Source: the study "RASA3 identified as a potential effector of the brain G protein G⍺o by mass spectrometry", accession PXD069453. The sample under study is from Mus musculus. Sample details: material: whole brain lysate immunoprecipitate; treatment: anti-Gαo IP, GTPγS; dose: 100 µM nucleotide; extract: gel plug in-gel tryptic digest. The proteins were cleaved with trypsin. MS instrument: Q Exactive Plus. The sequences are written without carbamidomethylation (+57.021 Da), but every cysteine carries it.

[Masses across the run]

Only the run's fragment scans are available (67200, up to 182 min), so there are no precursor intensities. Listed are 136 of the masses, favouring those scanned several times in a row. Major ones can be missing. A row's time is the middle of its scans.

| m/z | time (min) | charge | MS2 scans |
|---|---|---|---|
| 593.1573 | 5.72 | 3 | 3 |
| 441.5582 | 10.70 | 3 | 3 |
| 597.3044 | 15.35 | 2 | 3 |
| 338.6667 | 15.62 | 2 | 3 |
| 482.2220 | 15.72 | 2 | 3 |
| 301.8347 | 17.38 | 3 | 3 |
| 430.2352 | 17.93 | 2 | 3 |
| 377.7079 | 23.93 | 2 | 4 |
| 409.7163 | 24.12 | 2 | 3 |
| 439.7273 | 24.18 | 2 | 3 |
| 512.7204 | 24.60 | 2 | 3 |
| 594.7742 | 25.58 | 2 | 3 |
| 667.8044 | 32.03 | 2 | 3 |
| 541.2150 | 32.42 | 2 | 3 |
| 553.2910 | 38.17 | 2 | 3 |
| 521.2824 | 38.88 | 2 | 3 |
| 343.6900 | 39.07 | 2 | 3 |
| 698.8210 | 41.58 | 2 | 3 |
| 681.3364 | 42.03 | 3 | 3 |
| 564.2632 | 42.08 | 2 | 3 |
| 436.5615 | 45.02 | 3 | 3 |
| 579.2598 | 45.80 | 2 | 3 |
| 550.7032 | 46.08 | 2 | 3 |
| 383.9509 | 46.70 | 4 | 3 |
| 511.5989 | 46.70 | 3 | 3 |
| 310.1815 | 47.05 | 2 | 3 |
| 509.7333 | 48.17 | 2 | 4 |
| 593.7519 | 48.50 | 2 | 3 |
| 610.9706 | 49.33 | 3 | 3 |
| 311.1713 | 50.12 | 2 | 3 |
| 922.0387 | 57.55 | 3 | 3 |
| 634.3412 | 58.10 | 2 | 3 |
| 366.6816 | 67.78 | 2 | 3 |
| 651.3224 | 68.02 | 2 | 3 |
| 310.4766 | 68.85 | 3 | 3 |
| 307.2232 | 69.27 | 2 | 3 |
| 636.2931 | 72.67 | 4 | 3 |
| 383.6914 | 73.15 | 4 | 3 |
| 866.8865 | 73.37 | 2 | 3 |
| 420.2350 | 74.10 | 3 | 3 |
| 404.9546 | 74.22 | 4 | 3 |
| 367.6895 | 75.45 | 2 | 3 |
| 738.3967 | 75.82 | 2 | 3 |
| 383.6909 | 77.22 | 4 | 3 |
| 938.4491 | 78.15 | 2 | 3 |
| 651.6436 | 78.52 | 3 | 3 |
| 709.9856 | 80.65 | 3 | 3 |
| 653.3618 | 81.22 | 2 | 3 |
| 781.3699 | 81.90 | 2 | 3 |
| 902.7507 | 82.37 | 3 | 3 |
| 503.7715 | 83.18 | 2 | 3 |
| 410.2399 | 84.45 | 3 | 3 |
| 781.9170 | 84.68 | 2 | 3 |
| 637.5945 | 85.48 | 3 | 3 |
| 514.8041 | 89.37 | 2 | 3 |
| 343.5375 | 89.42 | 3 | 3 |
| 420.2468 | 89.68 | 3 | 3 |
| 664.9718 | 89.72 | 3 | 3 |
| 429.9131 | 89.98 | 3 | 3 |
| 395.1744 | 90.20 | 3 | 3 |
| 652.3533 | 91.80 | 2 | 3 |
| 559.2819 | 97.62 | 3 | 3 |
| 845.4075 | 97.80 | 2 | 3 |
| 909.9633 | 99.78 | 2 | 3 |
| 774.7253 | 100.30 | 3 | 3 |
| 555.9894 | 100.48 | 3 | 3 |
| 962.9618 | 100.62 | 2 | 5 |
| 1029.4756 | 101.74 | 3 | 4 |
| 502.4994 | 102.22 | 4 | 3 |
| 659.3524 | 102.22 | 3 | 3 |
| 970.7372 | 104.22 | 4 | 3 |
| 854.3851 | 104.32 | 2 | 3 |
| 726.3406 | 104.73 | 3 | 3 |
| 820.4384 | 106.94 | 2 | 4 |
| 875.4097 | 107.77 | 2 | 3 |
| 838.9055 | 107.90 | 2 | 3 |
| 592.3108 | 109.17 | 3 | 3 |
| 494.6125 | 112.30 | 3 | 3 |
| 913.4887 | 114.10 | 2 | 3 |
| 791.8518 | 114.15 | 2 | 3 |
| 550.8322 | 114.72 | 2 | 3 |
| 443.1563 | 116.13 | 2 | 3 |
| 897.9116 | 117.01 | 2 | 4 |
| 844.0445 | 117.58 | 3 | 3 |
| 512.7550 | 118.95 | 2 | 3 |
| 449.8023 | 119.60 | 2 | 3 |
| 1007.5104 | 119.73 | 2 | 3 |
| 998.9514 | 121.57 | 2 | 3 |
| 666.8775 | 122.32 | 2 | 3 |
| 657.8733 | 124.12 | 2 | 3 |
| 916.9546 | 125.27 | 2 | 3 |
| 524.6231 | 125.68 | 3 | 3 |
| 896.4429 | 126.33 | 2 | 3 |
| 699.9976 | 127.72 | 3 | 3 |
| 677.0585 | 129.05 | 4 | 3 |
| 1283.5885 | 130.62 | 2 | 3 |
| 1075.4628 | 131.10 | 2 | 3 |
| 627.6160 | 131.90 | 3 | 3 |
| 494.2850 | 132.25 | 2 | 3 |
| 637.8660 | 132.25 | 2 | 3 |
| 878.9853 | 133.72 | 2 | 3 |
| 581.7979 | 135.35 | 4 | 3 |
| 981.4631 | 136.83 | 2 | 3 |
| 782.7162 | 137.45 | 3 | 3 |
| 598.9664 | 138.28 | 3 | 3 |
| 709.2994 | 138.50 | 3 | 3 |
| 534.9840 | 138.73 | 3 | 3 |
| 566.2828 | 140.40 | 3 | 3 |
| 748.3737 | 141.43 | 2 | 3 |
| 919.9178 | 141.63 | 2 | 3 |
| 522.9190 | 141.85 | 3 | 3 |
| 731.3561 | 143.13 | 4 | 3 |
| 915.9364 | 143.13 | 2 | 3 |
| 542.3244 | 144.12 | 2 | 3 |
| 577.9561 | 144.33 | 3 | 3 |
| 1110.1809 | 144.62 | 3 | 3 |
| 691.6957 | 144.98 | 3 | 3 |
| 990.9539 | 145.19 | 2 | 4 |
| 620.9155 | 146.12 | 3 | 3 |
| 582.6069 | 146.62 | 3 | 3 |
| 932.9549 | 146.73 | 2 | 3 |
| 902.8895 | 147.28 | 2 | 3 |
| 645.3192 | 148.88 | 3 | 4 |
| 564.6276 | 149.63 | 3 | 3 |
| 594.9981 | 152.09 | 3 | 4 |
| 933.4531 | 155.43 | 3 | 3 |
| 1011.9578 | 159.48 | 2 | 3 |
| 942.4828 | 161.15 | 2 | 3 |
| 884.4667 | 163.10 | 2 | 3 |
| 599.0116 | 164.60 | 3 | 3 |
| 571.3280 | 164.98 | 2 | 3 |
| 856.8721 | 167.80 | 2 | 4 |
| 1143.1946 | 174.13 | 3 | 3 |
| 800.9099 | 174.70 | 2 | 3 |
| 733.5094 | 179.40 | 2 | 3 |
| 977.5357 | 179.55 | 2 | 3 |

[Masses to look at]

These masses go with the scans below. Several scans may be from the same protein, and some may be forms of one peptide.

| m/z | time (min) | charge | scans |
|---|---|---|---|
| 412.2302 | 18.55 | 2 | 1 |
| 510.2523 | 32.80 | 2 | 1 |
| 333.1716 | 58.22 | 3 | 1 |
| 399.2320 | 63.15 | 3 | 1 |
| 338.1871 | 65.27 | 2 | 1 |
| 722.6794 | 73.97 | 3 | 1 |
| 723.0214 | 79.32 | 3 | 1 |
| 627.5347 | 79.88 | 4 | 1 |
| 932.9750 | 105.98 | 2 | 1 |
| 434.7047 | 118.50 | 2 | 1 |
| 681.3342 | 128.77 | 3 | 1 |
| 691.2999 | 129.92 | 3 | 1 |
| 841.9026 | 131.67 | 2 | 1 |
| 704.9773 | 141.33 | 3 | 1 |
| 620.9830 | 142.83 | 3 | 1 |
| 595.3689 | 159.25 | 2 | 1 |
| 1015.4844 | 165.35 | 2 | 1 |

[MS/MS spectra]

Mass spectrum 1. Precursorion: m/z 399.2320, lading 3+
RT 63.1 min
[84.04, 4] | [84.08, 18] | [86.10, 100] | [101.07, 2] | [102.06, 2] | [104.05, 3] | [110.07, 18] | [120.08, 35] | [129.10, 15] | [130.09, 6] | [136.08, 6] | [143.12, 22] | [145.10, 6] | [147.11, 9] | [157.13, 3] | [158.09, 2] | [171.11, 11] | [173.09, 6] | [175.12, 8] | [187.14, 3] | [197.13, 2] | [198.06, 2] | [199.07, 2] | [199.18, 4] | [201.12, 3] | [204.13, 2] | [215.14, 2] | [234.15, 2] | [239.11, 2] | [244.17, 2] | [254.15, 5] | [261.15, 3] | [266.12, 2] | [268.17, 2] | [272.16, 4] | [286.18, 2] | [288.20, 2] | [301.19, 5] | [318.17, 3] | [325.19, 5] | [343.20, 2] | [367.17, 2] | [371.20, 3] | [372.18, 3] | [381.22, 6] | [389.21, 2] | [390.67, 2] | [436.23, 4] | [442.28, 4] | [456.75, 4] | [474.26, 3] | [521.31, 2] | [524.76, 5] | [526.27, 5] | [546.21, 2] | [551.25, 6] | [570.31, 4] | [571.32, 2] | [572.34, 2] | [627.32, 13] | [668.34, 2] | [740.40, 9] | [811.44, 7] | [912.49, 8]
Peptide call: IGITAITHQNK
Probability: 0.99
Assignments:
84.04  imm(Q-NH3)
84.08  imm(K-NH3)
86.10  imm(L/I)
101.07  imm(Q)
110.07  imm(H)
129.10  y1-H2O
130.09  y1-NH3
143.12  a2
145.10  internal TA-CO
147.11  y1
171.11  b2
173.09  internal TA
187.14  internal IT-CO
197.13  internal IT-H2O
215.14  internal IT
239.11  internal TH
254.15  internal GIT-H2O
261.15  y2
266.12  internal HQ
268.17  internal ITA-H2O
272.16  internal GIT
286.18  internal ITA
343.20  internal GITA
367.17  internal THQ
371.20  y3-H2O
372.18  y3-NH3
389.21  y3
456.75  y8++
526.27  y4
627.32  y5
740.40  y6
811.44  y7
912.49  y8

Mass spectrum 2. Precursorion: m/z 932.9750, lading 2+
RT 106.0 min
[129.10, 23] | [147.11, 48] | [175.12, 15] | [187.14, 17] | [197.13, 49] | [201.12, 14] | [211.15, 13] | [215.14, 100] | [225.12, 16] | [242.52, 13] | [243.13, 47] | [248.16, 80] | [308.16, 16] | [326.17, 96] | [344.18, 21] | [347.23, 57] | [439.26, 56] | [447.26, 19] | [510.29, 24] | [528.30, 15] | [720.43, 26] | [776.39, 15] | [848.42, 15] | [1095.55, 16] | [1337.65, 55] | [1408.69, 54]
Peptide call: [Acetyl]-SITIANQTNCPLYVTK
Probability: 0.85
Assignments:
129.10  y1-H2O
147.11  y1
201.12  internal VT
211.15  internal PL
215.14  a2
225.12  b2-H2O
243.13  b2
248.16  y2
326.17  b3-H2O
344.18  b3
347.23  y3
439.26  b4-H2O
510.29  y4
528.30  b5
720.43  y6
1095.55  y9
1337.65  y11
1408.69  y12

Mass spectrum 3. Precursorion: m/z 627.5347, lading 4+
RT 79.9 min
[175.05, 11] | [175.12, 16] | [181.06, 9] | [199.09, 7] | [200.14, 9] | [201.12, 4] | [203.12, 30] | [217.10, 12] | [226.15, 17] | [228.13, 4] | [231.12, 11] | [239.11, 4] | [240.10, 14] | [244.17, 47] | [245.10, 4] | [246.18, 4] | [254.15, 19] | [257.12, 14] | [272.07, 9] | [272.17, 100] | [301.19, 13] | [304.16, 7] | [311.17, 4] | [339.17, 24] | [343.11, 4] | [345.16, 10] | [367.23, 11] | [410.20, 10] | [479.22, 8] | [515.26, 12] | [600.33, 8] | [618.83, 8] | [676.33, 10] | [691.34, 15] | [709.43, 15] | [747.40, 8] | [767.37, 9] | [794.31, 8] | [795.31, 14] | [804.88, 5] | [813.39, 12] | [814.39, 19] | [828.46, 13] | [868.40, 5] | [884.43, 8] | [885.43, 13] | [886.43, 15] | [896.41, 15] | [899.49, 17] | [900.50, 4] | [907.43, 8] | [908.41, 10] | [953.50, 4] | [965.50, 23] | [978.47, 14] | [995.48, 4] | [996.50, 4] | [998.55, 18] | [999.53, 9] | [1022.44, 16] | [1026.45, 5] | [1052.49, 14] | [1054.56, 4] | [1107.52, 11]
Peptide call: none found

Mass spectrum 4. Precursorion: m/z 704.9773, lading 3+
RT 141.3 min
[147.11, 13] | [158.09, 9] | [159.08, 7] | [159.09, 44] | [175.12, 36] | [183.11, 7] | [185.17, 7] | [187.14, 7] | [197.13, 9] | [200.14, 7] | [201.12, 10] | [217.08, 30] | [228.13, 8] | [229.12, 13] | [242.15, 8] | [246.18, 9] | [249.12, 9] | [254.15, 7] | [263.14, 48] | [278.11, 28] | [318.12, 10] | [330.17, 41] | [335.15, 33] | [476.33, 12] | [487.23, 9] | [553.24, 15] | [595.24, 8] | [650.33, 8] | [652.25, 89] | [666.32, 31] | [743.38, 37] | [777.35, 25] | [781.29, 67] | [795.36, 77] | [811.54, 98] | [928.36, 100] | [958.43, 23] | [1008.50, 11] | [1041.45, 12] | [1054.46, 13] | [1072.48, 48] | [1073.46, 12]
Peptide call: [Acetyl]-THNSALEYNIFEGMECR
Probability: 0.70
Assignments:
158.09  y1-NH3
159.08  internal SA
175.12  y1
200.14  internal NI-CO
228.13  internal NI
278.11  internal YN
318.12  y2-NH3
335.15  y2
553.24  b5
595.24  y4
652.25  y5
666.32  b6
777.35  b7-H2O
781.29  y6
795.36  b7
928.36  y7
958.43  b8
1041.45  y8
1054.46  b9-H2O
1072.48  b9

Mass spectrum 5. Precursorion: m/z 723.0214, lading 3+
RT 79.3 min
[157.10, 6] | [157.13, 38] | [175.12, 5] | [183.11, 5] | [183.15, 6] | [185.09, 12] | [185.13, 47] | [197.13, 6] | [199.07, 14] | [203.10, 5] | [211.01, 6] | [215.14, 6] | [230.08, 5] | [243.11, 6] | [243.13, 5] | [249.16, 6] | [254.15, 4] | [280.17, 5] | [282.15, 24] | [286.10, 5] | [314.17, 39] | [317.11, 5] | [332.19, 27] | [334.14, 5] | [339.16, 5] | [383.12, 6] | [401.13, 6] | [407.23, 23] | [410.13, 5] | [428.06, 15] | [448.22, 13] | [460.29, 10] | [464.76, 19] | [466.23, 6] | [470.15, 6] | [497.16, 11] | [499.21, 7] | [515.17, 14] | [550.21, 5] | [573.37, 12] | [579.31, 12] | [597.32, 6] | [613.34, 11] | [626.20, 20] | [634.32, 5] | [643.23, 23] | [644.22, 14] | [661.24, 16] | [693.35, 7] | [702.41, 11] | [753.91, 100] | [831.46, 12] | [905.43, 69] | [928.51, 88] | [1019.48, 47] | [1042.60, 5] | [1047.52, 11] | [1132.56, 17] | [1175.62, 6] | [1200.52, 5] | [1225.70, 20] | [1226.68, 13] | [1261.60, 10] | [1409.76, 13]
Peptide call: ESSDNQPPSPSLPEELKGQK
Probability: 0.90
Assignments:
157.10  internal PS-CO
185.09  internal PS
199.07  b2-H2O
215.14  internal EL-CO
230.08  internal DN
243.11  internal NQ
243.13  internal EL
282.15  internal PPS
286.10  b3-H2O
317.11  internal SDN
332.19  y3
401.13  b4-H2O
407.23  y7-H2O++
460.29  y4
464.76  y8++
466.23  internal PPSPS
515.17  b5-H2O
573.37  y5
579.31  internal PPSPSL
597.32  internal PEELK
613.34  y11++
643.23  b6-H2O
644.22  b6-NH3
661.24  b6
702.41  y6
753.91  y14++
831.46  y7
928.51  y8
1225.70  y11
1409.76  y13

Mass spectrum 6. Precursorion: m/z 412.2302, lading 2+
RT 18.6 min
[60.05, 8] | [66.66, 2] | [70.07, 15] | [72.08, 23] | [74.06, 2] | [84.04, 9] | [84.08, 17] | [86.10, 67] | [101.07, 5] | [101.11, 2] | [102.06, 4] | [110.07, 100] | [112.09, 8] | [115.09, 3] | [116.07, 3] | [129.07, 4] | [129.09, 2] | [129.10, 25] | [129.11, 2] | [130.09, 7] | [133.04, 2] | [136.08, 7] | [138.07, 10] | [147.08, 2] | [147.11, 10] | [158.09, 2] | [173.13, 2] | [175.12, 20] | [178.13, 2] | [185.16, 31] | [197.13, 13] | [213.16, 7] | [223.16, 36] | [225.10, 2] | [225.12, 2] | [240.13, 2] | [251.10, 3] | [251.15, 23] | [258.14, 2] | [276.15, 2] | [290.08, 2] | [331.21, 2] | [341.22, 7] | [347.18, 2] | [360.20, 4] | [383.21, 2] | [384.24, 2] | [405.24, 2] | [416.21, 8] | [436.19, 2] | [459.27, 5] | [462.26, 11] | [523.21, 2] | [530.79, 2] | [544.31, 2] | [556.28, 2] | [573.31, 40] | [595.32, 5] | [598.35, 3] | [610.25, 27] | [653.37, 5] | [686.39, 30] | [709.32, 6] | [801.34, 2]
Peptide call: HLNQGVR
Probability: 0.95
Assignments:
72.08  imm(V)
84.04  imm(Q-NH3)
86.10  imm(L/I)
101.07  imm(Q)
110.07  imm(H)
112.09  imm(R-NH3)
158.09  y1-NH3
175.12  y1
223.16  a2
251.15  b2
331.21  y3
347.18  b3-H2O
459.27  y4
556.28  y5-NH3
573.31  y5
686.39  y6

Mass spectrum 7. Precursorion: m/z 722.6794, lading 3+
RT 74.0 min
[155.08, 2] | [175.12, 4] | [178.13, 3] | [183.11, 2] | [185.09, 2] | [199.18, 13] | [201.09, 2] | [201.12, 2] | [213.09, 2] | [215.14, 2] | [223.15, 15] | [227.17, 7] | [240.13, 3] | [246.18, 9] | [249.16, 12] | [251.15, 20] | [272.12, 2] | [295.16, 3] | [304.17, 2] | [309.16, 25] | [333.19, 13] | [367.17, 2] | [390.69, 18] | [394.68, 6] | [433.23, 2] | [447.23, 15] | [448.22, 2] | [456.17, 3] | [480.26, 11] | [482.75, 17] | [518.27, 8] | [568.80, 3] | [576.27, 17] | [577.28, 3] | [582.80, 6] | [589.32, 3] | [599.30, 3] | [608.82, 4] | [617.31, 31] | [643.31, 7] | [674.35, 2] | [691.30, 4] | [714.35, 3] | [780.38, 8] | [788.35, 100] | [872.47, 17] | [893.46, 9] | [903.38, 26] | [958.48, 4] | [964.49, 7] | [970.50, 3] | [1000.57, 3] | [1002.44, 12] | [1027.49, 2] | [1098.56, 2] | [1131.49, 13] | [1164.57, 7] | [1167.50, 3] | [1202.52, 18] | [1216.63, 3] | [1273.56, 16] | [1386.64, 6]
Peptide call: HLATGHYLAAEVDPDQDASR
Probability: 0.99
Assignments:
175.12  y1
185.09  internal DP-CO
201.09  internal AE
213.09  internal DP
223.15  a2
251.15  b2
272.12  internal AAE
304.17  b3-H2O
309.16  b6++
333.19  y3
367.17  internal ATGH
390.69  b7++
394.68  y7++
447.23  b8++
448.22  y4
456.17  internal DPDQ
480.26  b5
482.75  b9++
518.27  b10++
576.27  y5
582.80  b11++
589.32  a6
599.30  b6-H2O
617.31  b6
691.30  y6
780.38  b7
788.35  y7
893.46  b8
903.38  y8
964.49  b9
1002.44  y9
1131.49  y10
1164.57  b11
1202.52  y11
1273.56  y12
1386.64  y13

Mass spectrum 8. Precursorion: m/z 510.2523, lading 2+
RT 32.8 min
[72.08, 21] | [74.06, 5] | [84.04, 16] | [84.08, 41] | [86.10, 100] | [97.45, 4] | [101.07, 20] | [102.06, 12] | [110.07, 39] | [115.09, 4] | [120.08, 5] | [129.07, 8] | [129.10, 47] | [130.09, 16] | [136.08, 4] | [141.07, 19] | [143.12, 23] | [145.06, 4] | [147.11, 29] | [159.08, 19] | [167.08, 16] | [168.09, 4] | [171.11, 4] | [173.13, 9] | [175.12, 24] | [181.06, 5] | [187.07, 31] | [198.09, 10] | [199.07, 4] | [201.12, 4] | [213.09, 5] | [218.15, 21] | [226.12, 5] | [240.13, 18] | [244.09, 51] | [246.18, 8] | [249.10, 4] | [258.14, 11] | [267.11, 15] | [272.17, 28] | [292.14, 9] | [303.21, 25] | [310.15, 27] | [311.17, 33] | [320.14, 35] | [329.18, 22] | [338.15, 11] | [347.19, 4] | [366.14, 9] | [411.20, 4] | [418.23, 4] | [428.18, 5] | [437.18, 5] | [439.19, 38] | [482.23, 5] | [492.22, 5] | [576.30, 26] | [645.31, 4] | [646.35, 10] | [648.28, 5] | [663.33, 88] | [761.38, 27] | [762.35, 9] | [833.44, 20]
Peptide call: ADGLSGTAEAK
Probability: 0.99
Assignments:
74.06  imm(T)
84.04  imm(E-H2O)
84.08  imm(K-NH3)
86.10  imm(L/I)
102.06  imm(E)
129.10  y1-H2O
130.09  y1-NH3
147.11  y1
159.08  a2
187.07  b2
201.12  y2-NH3
218.15  y2
240.13  internal GLS-H2O
244.09  b3
258.14  internal GLS
329.18  y3-H2O
347.19  y3
418.23  y4
576.30  y6
645.31  y7-H2O
663.33  y7
833.44  y9

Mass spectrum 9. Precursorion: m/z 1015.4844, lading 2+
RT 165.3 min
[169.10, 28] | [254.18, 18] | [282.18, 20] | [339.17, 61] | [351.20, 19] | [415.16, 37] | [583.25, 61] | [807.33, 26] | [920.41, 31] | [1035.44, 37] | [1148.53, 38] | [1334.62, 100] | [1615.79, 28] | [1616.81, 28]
Peptide call: [Gln->pyro-Glu]-QTAMPAISVLDLMQDEER
Probability: 0.90
Assignments:
169.10  internal PA
282.18  internal PAI
415.16  b4
583.25  b6
807.33  y6
920.41  y7
1035.44  y8
1148.53  y9
1334.62  y11
1615.79  y14

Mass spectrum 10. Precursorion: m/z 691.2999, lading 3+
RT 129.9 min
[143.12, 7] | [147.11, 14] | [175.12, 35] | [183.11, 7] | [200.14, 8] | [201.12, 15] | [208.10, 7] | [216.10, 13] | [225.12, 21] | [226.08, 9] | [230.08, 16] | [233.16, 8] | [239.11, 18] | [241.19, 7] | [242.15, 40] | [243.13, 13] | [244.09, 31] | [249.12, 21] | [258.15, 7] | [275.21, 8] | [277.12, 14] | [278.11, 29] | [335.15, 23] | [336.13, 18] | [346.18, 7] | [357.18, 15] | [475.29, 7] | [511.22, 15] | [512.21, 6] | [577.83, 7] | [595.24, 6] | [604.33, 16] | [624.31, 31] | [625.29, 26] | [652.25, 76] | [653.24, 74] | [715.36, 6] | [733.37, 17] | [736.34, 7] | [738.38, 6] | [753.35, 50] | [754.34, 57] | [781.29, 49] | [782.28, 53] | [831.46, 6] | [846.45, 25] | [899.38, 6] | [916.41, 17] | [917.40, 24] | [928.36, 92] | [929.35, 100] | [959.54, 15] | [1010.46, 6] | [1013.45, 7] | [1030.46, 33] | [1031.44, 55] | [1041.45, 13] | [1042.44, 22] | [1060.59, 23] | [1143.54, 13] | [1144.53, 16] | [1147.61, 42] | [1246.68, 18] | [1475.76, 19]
Peptide call: THNSALEYN[Deamidated]IFEGMECR
Probability: 0.45
Next best: THN[Deamidated]SALEYNIFEGMECR (0.45)
Positional isomers that this scan does not fully resolve.
Assignments for the leading candidate:
175.12  y1
239.11  b2
335.15  y2
336.13  b3-NH3
511.22  b5
595.24  y4
624.31  b6
652.25  y5
753.35  b7
781.29  y6
916.41  b8
917.40  y15++
928.36  y7
1031.44  b9
1041.45  y8
1144.53  b10

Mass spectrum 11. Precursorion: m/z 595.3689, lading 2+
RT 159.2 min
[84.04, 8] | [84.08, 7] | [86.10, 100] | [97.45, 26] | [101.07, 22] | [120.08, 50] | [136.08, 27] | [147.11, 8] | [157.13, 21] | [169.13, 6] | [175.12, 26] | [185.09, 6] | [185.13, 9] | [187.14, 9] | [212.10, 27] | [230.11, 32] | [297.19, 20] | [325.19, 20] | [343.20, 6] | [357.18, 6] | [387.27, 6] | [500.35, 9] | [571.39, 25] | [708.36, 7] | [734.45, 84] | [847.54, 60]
Peptide call: GATLLYALLVR
Probability: 0.99
Assignments:
86.10  imm(L/I)
101.07  a2
136.08  imm(Y)
157.13  internal AL-CO
175.12  y1
185.13  internal AL
212.10  b3-H2O
230.11  b3
325.19  b4-H2O
343.20  b4
387.27  y3
500.35  y4
571.39  y5
734.45  y6
847.54  y7

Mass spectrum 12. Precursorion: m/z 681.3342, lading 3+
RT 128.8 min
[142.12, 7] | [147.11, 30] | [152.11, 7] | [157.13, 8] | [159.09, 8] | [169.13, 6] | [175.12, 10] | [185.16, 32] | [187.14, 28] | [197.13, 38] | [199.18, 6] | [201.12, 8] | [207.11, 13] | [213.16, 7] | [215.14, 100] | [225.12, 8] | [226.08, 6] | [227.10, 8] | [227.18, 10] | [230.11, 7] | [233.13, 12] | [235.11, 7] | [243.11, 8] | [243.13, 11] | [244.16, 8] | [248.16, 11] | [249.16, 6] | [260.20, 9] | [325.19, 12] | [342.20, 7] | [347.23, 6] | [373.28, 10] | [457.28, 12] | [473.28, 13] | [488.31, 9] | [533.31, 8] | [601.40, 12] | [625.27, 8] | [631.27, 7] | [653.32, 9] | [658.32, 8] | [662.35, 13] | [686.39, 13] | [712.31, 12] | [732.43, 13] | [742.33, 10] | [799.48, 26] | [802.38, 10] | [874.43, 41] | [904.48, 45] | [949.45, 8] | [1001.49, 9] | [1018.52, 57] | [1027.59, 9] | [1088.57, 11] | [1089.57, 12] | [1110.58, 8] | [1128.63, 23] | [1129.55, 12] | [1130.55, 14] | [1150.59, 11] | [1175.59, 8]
Peptide call: ELPDQHFSPSELEWVTK
Probability: 0.99
Assignments:
147.11  y1
159.09  imm(W)
215.14  a2
225.12  b2-H2O
243.13  b2
248.16  y2
347.23  y3
533.31  y4
625.27  internal PDQHF
653.32  y11-NH3++
662.35  y5
712.31  internal PDQHFS
904.48  y7
1088.57  y9
1089.57  y9 M+1
1175.59  y10

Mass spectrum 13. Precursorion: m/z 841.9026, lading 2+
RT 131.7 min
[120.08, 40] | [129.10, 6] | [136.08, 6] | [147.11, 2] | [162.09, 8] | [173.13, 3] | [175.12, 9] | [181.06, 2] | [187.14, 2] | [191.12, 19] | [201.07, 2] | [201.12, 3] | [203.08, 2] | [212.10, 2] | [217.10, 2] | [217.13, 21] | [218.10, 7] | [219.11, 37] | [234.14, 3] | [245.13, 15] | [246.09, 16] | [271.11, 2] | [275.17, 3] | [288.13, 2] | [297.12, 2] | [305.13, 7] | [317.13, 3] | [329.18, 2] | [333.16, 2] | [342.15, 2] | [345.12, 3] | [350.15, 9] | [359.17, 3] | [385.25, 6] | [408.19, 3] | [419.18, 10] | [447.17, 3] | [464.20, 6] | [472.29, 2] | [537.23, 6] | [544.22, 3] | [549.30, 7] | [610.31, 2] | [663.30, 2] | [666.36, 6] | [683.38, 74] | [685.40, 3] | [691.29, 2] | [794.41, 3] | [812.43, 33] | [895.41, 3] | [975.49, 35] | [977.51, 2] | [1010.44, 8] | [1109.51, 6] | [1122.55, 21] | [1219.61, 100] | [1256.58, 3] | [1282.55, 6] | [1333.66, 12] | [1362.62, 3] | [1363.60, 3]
Peptide call: FAMNPFYEPNSPIR
Probability: 0.99
Assignments:
120.08  imm(F)
136.08  imm(Y)
175.12  y1
191.12  a2
203.08  internal AM
212.10  internal NP
217.13  internal PF-CO
218.10  internal MN-CO
219.11  b2
245.13  internal PF
246.09  internal MN
317.13  internal AMN
350.15  b3
359.17  internal NPF
385.25  y3
408.19  internal PFY
447.17  b4-NH3
464.20  b4
472.29  y4
537.23  internal PFYE
544.22  b5-NH3
610.31  y10++
666.36  y6-NH3
683.38  y6
691.29  b6-NH3
794.41  y7-H2O
812.43  y7
975.49  y8
1122.55  y9
1219.61  y10
1333.66  y11

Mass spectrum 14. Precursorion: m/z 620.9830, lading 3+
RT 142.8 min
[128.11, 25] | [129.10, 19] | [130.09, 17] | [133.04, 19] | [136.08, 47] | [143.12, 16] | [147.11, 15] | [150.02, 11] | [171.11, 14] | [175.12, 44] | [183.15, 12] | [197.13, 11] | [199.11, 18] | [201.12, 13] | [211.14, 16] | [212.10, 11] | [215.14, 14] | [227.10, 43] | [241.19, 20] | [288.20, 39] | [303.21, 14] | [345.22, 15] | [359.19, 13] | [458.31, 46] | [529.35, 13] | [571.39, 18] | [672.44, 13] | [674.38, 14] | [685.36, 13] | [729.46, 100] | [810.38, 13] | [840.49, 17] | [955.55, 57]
Peptide call: FGPNLDTCPEGTILGLR selected as M+1
Probability: 0.99
Assignments:
133.04  imm(C(cam))
143.12  internal LG-CO
171.11  internal LG
175.12  y1
197.13  internal TI-H2O
199.11  internal PE-CO
212.10  internal PN
215.14  internal TI
227.10  internal PE
288.20  y2
345.22  y3
458.31  y4
571.39  y5
672.44  y6
729.46  y7
840.49  y8-H2O
955.55  y9

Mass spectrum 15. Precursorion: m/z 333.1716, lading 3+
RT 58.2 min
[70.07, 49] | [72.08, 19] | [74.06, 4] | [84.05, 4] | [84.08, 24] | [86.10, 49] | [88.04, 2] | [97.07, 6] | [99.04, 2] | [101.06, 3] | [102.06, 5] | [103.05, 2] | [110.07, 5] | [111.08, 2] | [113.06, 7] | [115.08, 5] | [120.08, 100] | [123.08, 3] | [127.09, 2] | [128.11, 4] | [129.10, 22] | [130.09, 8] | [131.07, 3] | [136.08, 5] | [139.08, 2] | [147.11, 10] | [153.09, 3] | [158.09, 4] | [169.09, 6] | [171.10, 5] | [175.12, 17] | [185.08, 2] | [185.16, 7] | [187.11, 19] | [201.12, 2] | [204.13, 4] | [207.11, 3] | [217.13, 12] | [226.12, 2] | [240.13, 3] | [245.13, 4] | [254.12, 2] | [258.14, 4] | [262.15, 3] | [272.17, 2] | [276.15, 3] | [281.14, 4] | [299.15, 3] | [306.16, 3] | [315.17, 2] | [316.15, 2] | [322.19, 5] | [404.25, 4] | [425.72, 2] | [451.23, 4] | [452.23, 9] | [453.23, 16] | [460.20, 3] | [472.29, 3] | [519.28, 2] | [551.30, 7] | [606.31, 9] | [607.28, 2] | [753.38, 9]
Peptide call: FPFSDKEK
Probability: 0.99
Assignments:
70.07  imm(P)
74.06  y1++
84.05  imm(E-H2O)
84.08  imm(K-NH3)
88.04  imm(D)
102.06  imm(E)
120.08  imm(F)
129.10  y1-H2O
130.09  y1-NH3
147.11  y1
217.13  a2
245.13  b2
258.14  y2-H2O
276.15  y2
404.25  y3
425.72  y7++
460.20  internal SDKE
519.28  y4
606.31  y5
753.38  y6

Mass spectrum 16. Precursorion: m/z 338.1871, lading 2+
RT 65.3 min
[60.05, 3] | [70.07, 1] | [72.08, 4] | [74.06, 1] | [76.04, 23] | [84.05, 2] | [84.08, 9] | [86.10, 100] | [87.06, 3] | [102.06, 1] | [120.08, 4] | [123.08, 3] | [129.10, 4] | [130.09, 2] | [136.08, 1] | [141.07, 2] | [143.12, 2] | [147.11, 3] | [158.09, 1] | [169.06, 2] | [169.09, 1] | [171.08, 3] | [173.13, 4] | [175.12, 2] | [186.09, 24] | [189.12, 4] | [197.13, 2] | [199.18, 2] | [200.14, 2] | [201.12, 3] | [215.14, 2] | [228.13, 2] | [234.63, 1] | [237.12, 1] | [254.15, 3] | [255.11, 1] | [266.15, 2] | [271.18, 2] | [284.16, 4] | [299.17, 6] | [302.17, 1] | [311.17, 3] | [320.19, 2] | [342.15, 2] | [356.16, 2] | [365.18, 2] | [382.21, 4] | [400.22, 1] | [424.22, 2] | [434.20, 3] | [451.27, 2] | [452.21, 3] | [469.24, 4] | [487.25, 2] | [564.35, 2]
Peptide call: ANITSLG
Probability: 0.95
Assignments:
60.05  imm(S)
74.06  imm(T)
76.04  y1
86.10  imm(L/I)
87.06  imm(N)
158.09  a2
169.06  b2-NH3
173.13  internal SL-CO
186.09  b2
189.12  y2
197.13  internal IT-H2O
200.14  internal NI-CO
201.12  internal SL
215.14  internal IT
228.13  internal NI
271.18  a3
299.17  b3
382.21  b4-H2O
400.22  b4
469.24  b5-H2O
487.25  b5

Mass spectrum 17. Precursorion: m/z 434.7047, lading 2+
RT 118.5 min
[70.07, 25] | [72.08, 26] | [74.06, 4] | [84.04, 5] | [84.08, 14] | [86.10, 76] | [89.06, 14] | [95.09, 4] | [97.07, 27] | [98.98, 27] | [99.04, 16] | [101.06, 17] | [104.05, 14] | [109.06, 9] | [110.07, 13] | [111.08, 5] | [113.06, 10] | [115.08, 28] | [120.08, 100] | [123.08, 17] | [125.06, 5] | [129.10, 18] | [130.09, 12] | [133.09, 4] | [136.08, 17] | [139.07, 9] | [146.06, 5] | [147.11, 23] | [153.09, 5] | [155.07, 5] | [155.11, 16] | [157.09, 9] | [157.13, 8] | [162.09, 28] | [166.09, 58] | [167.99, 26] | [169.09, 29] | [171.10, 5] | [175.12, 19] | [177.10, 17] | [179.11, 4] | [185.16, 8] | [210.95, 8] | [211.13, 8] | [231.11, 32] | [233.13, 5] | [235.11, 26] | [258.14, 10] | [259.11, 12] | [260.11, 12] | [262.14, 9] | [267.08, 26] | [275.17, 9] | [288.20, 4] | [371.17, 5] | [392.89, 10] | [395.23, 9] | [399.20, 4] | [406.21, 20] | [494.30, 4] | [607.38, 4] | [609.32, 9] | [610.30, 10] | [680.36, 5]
Peptide call: [Gln->pyro-Glu]-QFGFMQK
Probability: 0.90
Assignments:
84.04  a1
84.08  imm(K-NH3)
104.05  imm(M)
120.08  imm(F)
129.10  y1-H2O
130.09  y1-NH3
147.11  y1
231.11  a2
258.14  y2-NH3
259.11  b2
275.17  y2
406.21  y3
610.30  y5

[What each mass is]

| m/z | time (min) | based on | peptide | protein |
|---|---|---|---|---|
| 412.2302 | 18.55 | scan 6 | HLNQGVR | Epha4 |
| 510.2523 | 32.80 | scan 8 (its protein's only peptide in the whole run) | ADGLSGTAEAK | Agap1 (rests on one peptide) |
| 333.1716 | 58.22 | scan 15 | FPFSDKEK | Itpr1 |
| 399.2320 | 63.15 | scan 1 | IGITAITHQNK | Epha4 |
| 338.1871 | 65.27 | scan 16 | ANITSLG | Dpysl2 |
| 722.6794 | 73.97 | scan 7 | HLATGHYLAAEVDPDQDASR | a variant or close relative of Itpr1 |
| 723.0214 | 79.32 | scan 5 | ESSDNQPPSPSLPEELKGQK | Cracd |
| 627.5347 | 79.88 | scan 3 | no label | - |
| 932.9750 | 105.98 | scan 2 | [Acetyl]-SITIANQTNCPLYVTK | Dpysl2 |
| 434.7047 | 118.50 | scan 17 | [Gln->pyro-Glu]-QFGFMQK | Itpr1 |
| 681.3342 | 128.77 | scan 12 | ELPDQHFSPSELEWVTK | Neurl4 |
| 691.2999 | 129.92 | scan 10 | THNSALEYN[Deamidated]IFEGMECR (site uncertain) | Dpysl2 |
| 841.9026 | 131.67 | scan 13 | FAMNPFYEPNSPIR | Trappc2 |
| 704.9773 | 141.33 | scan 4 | [Acetyl]-THNSALEYNIFEGMECR (uncertain) | Dpysl2, if the peptide is right |
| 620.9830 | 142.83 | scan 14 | FGPNLDTCPEGTILGLR selected as M+1 | Neurl4 |
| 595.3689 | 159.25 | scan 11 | GATLLYALLVR | Neurl4 |
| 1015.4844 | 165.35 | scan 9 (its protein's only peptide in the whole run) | [Gln->pyro-Glu]-QTAMPAISVLDLMQDEER | Afdn (rests on one peptide) |

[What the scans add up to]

- Scans 1 and 6: 2 peptides of Ephrin type-A receptor 4 (Epha4, Q03137). These scans cover residues 588-594 and 954-964 of its 986 residues.
- Scans 2, 10 and 16: 3 peptides of Dihydropyrimidinase-related protein 2 (Dpysl2, O08553). These scans cover residues 239-254, 424-440 and 566-572 of its 572 residues. Scan 4 may belong here too.
- Scans 7, 15 and 17: 3 peptides of Inositol 1,4,5-trisphosphate-gated calcium channel ITPR1 (Itpr1, P11881) or of its close relatives.
- Scans 11, 12 and 14: 3 peptides of Neuralized-like protein 4 (Neurl4, Q5NCX5). These scans cover residues 1234-1250, 1532-1548 and 1551-1561 of its 1563 residues.